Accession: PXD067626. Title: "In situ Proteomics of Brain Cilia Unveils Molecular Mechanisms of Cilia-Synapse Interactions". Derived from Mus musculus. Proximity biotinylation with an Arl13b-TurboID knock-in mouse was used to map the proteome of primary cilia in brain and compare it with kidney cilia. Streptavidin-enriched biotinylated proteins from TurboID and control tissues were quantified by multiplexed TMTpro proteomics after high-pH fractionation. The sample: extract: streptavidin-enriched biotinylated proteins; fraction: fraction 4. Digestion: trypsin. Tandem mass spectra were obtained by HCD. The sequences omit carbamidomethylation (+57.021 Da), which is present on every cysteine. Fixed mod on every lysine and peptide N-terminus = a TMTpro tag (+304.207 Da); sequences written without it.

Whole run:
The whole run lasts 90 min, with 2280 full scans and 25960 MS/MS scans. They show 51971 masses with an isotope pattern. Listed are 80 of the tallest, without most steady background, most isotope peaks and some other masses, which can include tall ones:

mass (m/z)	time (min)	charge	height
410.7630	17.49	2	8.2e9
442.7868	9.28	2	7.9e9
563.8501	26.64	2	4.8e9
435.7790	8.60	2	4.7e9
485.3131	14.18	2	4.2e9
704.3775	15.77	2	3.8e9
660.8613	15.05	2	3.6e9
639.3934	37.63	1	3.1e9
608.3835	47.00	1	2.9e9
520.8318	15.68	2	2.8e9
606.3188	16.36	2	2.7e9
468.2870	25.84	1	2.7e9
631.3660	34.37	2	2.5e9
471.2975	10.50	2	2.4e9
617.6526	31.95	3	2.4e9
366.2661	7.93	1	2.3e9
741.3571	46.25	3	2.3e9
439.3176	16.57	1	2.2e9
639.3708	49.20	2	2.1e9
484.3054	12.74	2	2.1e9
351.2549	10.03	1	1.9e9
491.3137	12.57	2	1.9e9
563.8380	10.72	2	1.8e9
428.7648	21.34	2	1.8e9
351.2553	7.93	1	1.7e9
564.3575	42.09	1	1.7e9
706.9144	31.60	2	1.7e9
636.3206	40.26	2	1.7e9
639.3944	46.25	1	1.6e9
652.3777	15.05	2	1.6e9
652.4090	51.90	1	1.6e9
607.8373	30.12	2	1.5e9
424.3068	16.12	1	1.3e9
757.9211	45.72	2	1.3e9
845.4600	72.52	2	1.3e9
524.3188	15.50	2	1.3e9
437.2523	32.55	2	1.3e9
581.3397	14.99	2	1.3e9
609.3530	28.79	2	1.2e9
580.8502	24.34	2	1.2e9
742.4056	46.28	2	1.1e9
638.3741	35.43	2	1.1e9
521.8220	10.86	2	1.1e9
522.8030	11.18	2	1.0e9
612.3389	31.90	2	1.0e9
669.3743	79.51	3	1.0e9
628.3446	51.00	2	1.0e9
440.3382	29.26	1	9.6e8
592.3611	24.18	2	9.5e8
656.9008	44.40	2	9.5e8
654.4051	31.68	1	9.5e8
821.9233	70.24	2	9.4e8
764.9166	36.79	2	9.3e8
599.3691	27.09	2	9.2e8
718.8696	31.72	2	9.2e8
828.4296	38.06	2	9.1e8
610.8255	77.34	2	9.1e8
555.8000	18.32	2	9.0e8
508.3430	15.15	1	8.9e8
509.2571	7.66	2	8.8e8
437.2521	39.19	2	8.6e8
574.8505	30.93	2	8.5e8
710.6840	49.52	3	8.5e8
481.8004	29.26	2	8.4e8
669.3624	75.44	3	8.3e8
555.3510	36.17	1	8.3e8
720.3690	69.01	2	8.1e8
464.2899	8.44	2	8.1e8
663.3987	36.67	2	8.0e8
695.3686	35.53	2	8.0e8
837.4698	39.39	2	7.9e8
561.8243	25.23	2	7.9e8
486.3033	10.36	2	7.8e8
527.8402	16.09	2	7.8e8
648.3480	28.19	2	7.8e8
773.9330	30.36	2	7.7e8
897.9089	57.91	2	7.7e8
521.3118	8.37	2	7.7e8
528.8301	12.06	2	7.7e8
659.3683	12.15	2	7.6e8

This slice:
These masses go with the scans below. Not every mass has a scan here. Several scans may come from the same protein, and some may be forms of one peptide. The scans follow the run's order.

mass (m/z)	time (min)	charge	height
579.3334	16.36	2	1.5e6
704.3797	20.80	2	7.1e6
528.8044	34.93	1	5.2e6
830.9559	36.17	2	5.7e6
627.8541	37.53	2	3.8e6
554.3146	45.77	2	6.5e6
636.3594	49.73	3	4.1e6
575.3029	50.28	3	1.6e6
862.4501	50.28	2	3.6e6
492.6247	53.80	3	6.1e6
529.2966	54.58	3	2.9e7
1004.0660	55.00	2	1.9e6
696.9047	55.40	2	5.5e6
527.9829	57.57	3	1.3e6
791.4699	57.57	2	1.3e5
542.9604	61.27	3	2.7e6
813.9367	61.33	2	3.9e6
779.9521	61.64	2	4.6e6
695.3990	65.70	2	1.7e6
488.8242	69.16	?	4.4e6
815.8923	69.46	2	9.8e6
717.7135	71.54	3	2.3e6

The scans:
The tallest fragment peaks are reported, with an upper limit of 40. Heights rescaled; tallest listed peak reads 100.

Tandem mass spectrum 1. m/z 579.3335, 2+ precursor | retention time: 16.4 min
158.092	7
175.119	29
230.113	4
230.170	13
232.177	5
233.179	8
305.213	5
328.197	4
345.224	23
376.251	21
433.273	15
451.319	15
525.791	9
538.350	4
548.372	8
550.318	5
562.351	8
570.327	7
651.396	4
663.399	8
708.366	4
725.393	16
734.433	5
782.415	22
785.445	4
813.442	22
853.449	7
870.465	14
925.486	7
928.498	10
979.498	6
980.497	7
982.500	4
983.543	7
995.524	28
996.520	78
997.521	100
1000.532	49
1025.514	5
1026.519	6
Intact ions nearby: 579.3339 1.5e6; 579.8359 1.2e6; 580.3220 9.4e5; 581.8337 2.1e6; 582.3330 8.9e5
Annotation:
158.092 → y1-NH3
175.119 → y1
305.213 → intact tag
328.197 → y3-NH3
345.224 → y3
376.251 → b1
433.273 → b2
570.327 → precursor-H2O++
708.366 → y7-NH3
725.393 → y7
782.415 → y8
785.445 → a6
813.442 → b6
870.465 → b7
983.543 → b8
First choice: AGPPGEGLR (secure)
Protein: Tyrosine-protein kinase ABL1 (Abl1, P00520)

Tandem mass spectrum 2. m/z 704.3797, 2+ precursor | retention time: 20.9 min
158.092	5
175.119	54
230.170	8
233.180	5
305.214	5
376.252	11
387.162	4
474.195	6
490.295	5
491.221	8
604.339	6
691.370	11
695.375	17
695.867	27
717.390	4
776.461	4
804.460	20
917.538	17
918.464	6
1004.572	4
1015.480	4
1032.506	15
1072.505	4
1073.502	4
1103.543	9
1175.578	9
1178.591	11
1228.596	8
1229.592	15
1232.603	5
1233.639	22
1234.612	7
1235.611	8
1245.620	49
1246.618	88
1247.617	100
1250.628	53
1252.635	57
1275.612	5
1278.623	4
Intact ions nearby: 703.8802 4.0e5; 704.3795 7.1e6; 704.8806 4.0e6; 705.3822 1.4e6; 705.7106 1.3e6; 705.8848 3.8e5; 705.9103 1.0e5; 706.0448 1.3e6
Annotation:
158.092 → y1-NH3
175.119 → y1
305.214 → intact tag
376.252 → b1
387.162 → y3-NH3
474.195 → y4-NH3
490.295 → b2
491.221 → y4
604.339 → b3
691.370 → b4
695.375 → precursor-H2O++
695.867 → precursor-NH3++
717.390 → y6
776.461 → a5
804.460 → b5
917.538 → b6
918.464 → y8
1004.572 → b7
1015.480 → y9-NH3
1032.506 → y9
1233.639 → b9
First choice: ANNSLISNDR (secure)
Protein: Nitric oxide synthase 1 (Nos1, Q9Z0J4)

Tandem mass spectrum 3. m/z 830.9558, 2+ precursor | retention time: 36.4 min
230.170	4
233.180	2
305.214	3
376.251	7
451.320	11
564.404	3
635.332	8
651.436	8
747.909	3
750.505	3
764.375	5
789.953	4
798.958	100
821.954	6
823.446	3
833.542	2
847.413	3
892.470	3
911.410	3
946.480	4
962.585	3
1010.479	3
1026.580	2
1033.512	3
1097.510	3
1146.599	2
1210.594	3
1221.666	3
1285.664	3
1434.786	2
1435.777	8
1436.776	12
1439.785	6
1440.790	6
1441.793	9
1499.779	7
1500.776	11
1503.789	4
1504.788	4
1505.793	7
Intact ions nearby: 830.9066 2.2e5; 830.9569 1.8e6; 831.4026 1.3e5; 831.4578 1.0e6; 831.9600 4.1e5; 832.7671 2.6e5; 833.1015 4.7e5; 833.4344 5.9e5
Annotation:
305.214 → intact tag
376.251 → b1
451.320 → y1
564.404 → y2
635.332 → b4
651.436 → y3
750.505 → y4
764.375 → b5
798.958 → precursor-CH4SO++
821.954 → precursor-H2O++
833.542 → y5-CH4SO
847.413 → b6-CH4SO
911.410 → b6
946.480 → b7-CH4SO
962.585 → y6-CH4SO
1010.479 → b7
1026.580 → y6
1033.512 → b8-CH4SO
1097.510 → b8
1146.599 → b9-CH4SO
1210.594 → b9
1221.666 → y9-CH4SO
1285.664 → y9
First choice: ASGDEM(ox)VSLK (secure)
Protein: Heat shock protein HSP 90-alpha (Hsp90aa1, P07901)

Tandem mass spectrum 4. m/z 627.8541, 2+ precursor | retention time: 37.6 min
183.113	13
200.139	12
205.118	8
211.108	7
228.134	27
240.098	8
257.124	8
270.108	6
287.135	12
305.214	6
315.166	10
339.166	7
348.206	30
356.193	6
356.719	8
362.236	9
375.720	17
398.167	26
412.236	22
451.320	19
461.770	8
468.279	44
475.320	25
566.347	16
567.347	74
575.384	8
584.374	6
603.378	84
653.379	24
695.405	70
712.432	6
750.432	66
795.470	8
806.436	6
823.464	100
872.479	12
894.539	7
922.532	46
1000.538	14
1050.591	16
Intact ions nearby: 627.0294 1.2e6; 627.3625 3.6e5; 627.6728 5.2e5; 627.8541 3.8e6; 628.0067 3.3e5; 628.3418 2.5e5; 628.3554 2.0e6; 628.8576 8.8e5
Annotation:
200.139 → internal-VQ-CO
205.118 → y2
228.134 → internal-VQ
257.124 → internal-QQ
305.214 → intact tag
315.166 → y3-H2O
356.193 → internal-VQQ
468.279 → b1
567.347 → b2
695.405 → b3
795.470 → a4
806.436 → b4-NH3
823.464 → b4
894.539 → a5
922.532 → b5
1050.591 → b6
First choice: YVQQVQVS (secure)
Protein: NADH dehydrogenase [ubiquinone] iron-sulfur protein 3, mitochondrial (Ndufs3, Q9DCT2)

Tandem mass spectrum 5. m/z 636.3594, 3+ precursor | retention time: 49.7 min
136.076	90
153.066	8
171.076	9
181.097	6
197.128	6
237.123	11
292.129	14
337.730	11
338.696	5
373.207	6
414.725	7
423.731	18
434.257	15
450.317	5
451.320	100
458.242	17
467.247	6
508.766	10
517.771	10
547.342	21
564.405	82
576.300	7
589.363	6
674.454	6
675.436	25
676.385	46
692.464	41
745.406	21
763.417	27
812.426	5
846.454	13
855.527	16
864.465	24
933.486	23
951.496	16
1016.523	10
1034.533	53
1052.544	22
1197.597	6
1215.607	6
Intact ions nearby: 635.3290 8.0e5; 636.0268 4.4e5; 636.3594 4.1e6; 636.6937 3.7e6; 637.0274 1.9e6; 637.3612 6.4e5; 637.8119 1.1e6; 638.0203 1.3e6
Annotation:
136.076 → immonium Y
292.129 → internal-YQ
434.257 → b1
451.320 → y1
547.342 → b2
564.405 → y2
674.454 → y3-H2O
675.436 → y3-NH3
676.385 → b3
692.464 → y3
745.406 → b4-H2O
763.417 → b4
846.454 → b5-H2O
855.527 → y4
864.465 → b5
933.486 → b6-H2O
951.496 → b6
1034.533 → b7-H2O
1052.544 → b7
1197.597 → b8-H2O
1215.607 → b8
First choice: EIESTSTYQLK (secure)
Protein: Nitric oxide synthase 1 (Nos1, Q9Z0J4)

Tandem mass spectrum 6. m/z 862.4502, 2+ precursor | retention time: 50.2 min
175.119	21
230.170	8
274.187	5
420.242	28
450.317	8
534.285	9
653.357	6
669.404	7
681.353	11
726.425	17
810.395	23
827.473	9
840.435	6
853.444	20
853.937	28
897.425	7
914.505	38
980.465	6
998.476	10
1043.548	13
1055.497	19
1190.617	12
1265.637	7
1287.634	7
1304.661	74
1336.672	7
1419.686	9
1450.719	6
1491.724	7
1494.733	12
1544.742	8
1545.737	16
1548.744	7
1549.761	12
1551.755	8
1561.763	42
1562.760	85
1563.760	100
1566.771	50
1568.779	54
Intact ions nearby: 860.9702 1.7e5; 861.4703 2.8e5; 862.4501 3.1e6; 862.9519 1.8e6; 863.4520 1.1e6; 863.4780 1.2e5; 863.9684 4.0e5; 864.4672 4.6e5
Annotation:
175.119 → y1
274.187 → y2
420.242 → b1
534.285 → b2
653.357 → a3
669.404 → y6
681.353 → b3
726.425 → y7
810.395 → b4
827.473 → y8
853.444 → precursor-H2O++
853.937 → precursor-NH3++
897.425 → b5
914.505 → y9
980.465 → b6-H2O
998.476 → b6
1043.548 → y10
1055.497 → b7
1190.617 → y11
1265.637 → b9
1287.634 → y12-NH3
1304.661 → y12
1336.672 → b10
1450.719 → b11
First choice: DNFESTGPLANVR (secure)
Protein: Nitric oxide synthase 1 (Nos1, Q9Z0J4)

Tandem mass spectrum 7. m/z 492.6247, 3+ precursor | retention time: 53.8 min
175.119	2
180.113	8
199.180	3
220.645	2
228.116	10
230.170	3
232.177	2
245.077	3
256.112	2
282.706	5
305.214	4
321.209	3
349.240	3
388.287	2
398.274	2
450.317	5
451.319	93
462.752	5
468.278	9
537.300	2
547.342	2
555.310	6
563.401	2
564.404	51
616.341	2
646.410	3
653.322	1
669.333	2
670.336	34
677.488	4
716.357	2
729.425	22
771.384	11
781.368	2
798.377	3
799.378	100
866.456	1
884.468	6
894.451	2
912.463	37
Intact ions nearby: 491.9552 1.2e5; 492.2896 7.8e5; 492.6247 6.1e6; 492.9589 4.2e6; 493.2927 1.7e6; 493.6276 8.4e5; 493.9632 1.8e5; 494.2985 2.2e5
Annotation:
245.077 → internal-DE
282.706 → y2++
305.214 → intact tag
451.319 → y1
468.278 → b1
537.300 → b2-H2O
555.310 → b2
564.404 → y2
670.336 → b3
677.488 → y3
771.384 → a4
781.368 → b4-H2O
799.378 → b4
884.468 → a5
894.451 → b5-H2O
912.463 → b5
First choice: YSDELLK (secure)
Protein: Queuosine 5'-phosphate N-glycosylase/hydrolase (QNG1, G3X8U3)

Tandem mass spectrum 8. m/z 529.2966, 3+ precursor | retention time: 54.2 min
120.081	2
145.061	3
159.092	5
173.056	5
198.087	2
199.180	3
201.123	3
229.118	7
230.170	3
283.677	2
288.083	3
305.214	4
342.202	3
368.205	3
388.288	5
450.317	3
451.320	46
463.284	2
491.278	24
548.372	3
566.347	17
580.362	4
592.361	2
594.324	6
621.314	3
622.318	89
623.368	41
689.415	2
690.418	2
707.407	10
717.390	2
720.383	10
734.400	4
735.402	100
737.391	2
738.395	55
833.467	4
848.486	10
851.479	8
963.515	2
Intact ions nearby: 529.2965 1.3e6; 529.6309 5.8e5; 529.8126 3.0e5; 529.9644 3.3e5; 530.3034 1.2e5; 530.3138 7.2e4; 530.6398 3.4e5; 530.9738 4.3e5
Annotation:
145.061 → internal-N(deam)G-CO
173.056 → internal-N(deam)G
201.123 → internal-LN(deam)-CO
229.118 → internal-LN(deam)
283.677 → y2++
288.083 → internal-N(deam)GD
305.214 → intact tag
342.202 → internal-LLN(deam)
451.320 → y1
463.284 → a2
491.278 → b2
566.347 → y2
594.324 → a3
622.318 → b3
623.368 → y3
707.407 → a4
717.390 → b4-H2O
720.383 → y4-H2O
735.402 → b4
738.395 → y4
833.467 → y5-H2O
848.486 → b5
851.479 → y5
963.515 → b6
First choice: GEMLLN(deam)GDK (secure)
Protein: Queuosine 5'-phosphate N-glycosylase/hydrolase (QNG1, G3X8U3)

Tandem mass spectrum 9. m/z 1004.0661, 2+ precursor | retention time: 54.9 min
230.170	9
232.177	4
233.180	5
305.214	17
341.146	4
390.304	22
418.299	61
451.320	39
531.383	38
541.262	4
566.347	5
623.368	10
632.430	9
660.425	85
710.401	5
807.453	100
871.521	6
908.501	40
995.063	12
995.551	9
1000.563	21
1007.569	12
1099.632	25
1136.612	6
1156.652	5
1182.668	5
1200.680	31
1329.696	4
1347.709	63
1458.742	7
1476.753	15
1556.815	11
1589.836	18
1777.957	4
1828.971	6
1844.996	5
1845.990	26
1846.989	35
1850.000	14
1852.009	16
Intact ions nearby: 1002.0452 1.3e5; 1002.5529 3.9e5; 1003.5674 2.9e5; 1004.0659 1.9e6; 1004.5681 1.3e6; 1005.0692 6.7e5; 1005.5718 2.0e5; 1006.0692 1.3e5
Annotation:
305.214 → intact tag
341.146 → internal-EPN
390.304 → a1
418.299 → b1
451.320 → y1
531.383 → b2
541.262 → internal-PNEVT
566.347 → y2
623.368 → y3
632.430 → a3
660.425 → b3
710.401 → y4
807.453 → y5
871.521 → b5
908.501 → y6
995.063 → precursor-H2O++
995.551 → precursor-NH3++
1000.563 → b6
1007.569 → y7
1099.632 → b7
1136.612 → y8
1182.668 → b8-H2O
1200.680 → b8
1329.696 → y10-H2O
1347.709 → y10
1458.742 → y11-H2O
1476.753 → y11
1556.815 → b12
1589.836 → y12
First choice: IIEPNEVTPSGDK (secure)
Protein: Xaa-Pro aminopeptidase 1 (Xpnpep1, Q3UE92)

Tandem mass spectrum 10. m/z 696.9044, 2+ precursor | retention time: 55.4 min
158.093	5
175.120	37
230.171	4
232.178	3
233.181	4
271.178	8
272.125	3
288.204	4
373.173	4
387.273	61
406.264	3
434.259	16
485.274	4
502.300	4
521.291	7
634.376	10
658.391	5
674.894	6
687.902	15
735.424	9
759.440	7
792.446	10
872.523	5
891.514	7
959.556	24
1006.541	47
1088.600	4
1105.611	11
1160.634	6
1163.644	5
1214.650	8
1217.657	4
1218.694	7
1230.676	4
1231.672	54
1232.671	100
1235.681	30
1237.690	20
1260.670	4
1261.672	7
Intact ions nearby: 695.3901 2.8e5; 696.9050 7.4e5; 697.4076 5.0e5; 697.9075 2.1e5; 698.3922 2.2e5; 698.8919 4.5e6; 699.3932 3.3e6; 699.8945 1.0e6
Annotation:
158.093 → y1-NH3
175.120 → y1
271.178 → y2-NH3
272.125 → internal-GVD
288.204 → y2
373.173 → internal-TGVD
387.273 → y3
406.264 → a1
434.259 → b1
485.274 → y4-NH3
502.300 → y4
521.291 → b2
634.376 → b3
658.391 → y6
687.902 → precursor-H2O++
735.424 → b4
759.440 → y7
792.446 → b5
872.523 → y8
891.514 → b6
959.556 → y9
1006.541 → b7
1105.611 → b8
1218.694 → b9
First choice: ESLTGVDVLR (secure)
Protein: Dihydroxyacetone phosphate acyltransferase (Gnpat, P98192)

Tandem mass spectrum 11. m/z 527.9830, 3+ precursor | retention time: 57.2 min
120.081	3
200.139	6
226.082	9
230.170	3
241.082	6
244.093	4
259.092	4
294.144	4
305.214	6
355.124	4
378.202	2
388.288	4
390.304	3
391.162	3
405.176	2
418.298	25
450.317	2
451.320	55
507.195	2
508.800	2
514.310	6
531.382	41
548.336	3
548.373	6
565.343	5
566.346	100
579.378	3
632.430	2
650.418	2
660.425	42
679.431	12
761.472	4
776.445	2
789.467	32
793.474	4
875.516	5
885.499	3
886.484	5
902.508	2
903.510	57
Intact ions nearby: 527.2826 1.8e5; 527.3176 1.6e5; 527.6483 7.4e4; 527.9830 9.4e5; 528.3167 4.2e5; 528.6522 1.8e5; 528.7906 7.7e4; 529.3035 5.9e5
Annotation:
226.082 → internal-EN-H2O
241.082 → internal-EE-H2O
244.093 → internal-EN
259.092 → internal-EE
305.214 → intact tag
390.304 → a1
418.298 → b1
451.320 → y1
531.382 → b2
548.336 → y2-H2O
566.346 → y2
632.430 → a3
660.425 → b3
679.431 → y3
761.472 → a4
776.445 → y4-NH3
789.467 → b4
793.474 → y4
875.516 → a5
885.499 → b5-H2O
886.484 → b5-NH3
903.510 → b5
First choice: LIEENIDK (secure)
Protein: Serine/threonine-protein phosphatase 2A 56 kDa regulatory subunit alpha isoform (Ppp2r5a, Q6PD03)

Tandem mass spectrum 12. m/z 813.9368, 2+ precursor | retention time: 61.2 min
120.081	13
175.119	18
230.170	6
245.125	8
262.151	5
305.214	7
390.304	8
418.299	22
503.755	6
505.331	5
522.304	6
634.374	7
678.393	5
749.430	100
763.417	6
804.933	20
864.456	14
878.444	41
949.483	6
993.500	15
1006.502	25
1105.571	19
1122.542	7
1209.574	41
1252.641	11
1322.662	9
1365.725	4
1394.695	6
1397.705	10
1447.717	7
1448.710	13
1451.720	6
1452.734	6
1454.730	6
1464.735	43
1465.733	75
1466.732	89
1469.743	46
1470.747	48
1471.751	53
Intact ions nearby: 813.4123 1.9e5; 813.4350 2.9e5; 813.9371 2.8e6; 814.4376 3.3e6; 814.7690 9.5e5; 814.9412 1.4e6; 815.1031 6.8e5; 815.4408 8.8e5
Annotation:
120.081 → immonium F
175.119 → y1
245.125 → y2-NH3
262.151 → y2
305.214 → intact tag
390.304 → a1
418.299 → b1
505.331 → b2
522.304 → y4
634.374 → b3
678.393 → y6
749.430 → y7
763.417 → b4
804.933 → precursor-H2O++
864.456 → y8
878.444 → b5
949.483 → b6
993.500 → y9
1006.502 → b7
1105.571 → b8
1122.542 → y10
1209.574 → y11
1252.641 → b9
1365.725 → b10
First choice: LSEEDAGVFISR (secure)
Protein: Nitric oxide synthase 1 (Nos1, Q9Z0J4)

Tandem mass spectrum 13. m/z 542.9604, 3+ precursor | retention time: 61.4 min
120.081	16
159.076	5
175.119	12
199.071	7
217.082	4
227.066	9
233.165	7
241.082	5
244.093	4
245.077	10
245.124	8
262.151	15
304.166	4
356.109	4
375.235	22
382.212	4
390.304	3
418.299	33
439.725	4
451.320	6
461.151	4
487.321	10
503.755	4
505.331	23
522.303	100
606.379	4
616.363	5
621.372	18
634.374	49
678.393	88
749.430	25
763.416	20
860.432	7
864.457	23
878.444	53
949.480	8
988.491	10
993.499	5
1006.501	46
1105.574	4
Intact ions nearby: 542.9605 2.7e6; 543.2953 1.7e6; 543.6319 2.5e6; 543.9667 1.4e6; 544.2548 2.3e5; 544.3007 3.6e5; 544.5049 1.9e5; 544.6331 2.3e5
The same neutral mass as scan 12, at another charge and at about the same time. Shared peaks include scan 12's b8, y1, y2, y4, y6, y7, y8 and y9.
Annotation:
120.081 → immonium F
175.119 → y1
199.071 → internal-SE-H2O
217.082 → internal-SE
227.066 → internal-ED-H2O
244.093 → internal-DAG
245.077 → internal-ED
245.124 → y2-NH3
262.151 → y2
304.166 → internal-GVF
375.235 → y3
390.304 → a1
418.299 → b1
461.151 → internal-SEED
487.321 → b2-H2O
505.331 → b2
522.303 → y4
606.379 → a3
616.363 → b3-H2O
621.372 → y5
634.374 → b3
678.393 → y6
749.430 → y7
763.416 → b4
860.432 → b5-H2O
864.457 → y8
878.444 → b5
949.480 → b6
988.491 → b7-H2O
993.499 → y9
1006.501 → b7
1105.574 → b8
First choice: LSEEDAGVFISR (secure)
Protein: Nitric oxide synthase 1 (Nos1, Q9Z0J4)

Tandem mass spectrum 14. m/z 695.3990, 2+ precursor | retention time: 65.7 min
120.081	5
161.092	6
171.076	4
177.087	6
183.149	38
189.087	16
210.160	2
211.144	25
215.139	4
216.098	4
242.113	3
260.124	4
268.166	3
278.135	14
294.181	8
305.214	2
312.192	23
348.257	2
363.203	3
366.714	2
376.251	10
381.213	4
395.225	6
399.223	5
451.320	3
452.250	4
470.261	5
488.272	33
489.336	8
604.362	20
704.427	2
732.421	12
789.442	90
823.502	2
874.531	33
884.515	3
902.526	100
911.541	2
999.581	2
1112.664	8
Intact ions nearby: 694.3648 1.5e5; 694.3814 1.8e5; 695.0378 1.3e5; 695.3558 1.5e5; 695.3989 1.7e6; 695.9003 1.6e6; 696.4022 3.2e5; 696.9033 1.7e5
Annotation:
161.092 → internal-TS-CO
171.076 → internal-TS-H2O
177.087 → y2
183.149 → internal-IP-CO
189.087 → internal-TS
211.144 → internal-IP
215.139 → internal-IT
260.124 → y3-H2O
268.166 → internal-GIP
278.135 → y3
294.181 → internal-PIT-H2O
305.214 → intact tag
312.192 → internal-PIT
348.257 → a1
376.251 → b1
399.223 → internal-PITS
470.261 → y5-H2O
488.272 → y5
489.336 → b2
604.362 → b3
704.427 → a4
732.421 → b4
789.442 → b5
874.531 → a6
884.515 → b6-H2O
902.526 → b6
999.581 → b7
1112.664 → b8
First choice: ALDQGIPITSA (secure)
Protein: Queuosine 5'-phosphate N-glycosylase/hydrolase (QNG1, G3X8U3)

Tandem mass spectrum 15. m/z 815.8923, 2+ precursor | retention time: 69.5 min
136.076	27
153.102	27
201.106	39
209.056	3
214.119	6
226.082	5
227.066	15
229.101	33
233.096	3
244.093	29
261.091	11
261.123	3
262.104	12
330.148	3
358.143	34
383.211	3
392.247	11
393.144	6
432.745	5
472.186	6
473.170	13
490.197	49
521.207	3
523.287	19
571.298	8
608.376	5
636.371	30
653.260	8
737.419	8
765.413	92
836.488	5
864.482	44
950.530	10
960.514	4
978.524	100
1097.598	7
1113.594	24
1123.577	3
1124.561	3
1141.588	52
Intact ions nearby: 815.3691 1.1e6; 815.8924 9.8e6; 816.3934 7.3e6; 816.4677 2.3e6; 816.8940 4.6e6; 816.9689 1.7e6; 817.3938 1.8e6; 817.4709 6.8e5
Annotation:
136.076 → immonium Y
201.106 → internal-PM-CO
214.119 → internal-VN
229.101 → internal-PM
233.096 → internal-ME-CO
244.093 → y2-H2O
261.091 → internal-ME
261.123 → internal-YP
262.104 → y2
358.143 → internal-PME
392.247 → b1
393.144 → y3
472.186 → y4-H2O
473.170 → y4-NH3
490.197 → y4
521.207 → internal-YPME
523.287 → b2
608.376 → a3
636.371 → b3
653.260 → y5
737.419 → a4
765.413 → b4
836.488 → a5
864.482 → b5
950.530 → a6
960.514 → b6-H2O
978.524 → b6
1113.594 → a7
1123.577 → b7-H2O
1124.561 → b7-NH3
1141.588 → b7
First choice: SMLEVNYPMEN (secure)
Protein: Actin-related protein 2 (Actr2, P61161)

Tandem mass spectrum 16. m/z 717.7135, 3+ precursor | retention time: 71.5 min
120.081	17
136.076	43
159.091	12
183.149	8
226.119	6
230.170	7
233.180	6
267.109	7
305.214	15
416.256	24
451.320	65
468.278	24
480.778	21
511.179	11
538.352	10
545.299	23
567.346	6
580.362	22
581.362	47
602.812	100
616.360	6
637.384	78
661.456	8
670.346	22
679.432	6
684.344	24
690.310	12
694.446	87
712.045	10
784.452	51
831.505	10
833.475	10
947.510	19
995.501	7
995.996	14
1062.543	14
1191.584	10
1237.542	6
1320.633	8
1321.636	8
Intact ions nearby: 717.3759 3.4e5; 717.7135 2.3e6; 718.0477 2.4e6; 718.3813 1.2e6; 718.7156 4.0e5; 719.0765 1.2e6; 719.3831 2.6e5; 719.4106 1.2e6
Annotation:
120.081 → immonium F
136.076 → immonium Y
267.109 → internal-HE
305.214 → intact tag
416.256 → b4++
451.320 → y1
468.278 → b1
480.778 → b5++
511.179 → internal-HEED
545.299 → b6++
580.362 → y2
581.362 → b2
602.812 → b7++
637.384 → y3
684.344 → b8++
694.446 → b3
784.452 → y4
831.505 → b4
947.510 → y5
1062.543 → y6
1191.584 → y7
1320.633 → y8
1321.636 → y8 isotope
First choice: YLLHEEDYFGEK (secure)
Protein: Dihydroxyacetone phosphate acyltransferase (Gnpat, P98192)

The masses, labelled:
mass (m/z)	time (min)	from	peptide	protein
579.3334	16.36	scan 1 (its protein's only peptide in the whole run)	AGPPGEGLR	Abl1 (rests on one peptide)
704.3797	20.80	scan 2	ANNSLISNDR	Nos1
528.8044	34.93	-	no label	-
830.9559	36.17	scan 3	ASGDEM(ox)VSLK	Hsp90aa1
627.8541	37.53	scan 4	YVQQVQVS	Ndufs3
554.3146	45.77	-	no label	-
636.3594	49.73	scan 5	EIESTSTYQLK	Nos1
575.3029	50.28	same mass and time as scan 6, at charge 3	DNFESTGPLANVR	Nos1
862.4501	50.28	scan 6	DNFESTGPLANVR	Nos1
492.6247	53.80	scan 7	YSDELLK	QNG1
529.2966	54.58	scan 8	GEMLLN(deam)GDK	QNG1
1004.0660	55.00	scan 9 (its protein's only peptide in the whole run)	IIEPNEVTPSGDK	Xpnpep1 (rests on one peptide)
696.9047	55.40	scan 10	ESLTGVDVLR	Gnpat
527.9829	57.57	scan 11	LIEENIDK	Ppp2r5a
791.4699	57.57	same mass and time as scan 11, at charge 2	LIEENIDK	Ppp2r5a
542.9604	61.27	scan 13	LSEEDAGVFISR	Nos1
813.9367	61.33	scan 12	LSEEDAGVFISR	Nos1
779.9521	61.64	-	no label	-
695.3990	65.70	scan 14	ALDQGIPITSA	QNG1
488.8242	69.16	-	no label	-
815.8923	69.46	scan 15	SMLEVNYPMEN	Actr2
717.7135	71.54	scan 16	YLLHEEDYFGEK	Gnpat

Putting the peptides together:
- Scans 2, 5, 6, 12 and 13: 4 peptides of Nitric oxide synthase 1 (Nos1, Q9Z0J4). These scans cover residues 387-397, 866-878, 953-962 and 1372-1383 of its 1429 residues.
- Scans 7, 8 and 14: 3 peptides of Queuosine 5'-phosphate N-glycosylase/hydrolase (QNG1, G3X8U3). These scans cover residues 107-117, 252-258 and 263-271 of its 338 residues.
- Scans 10 and 16: 2 peptides of Dihydroxyacetone phosphate acyltransferase (Gnpat, P98192). These scans cover residues 90-99 and 585-596 of its 678 residues.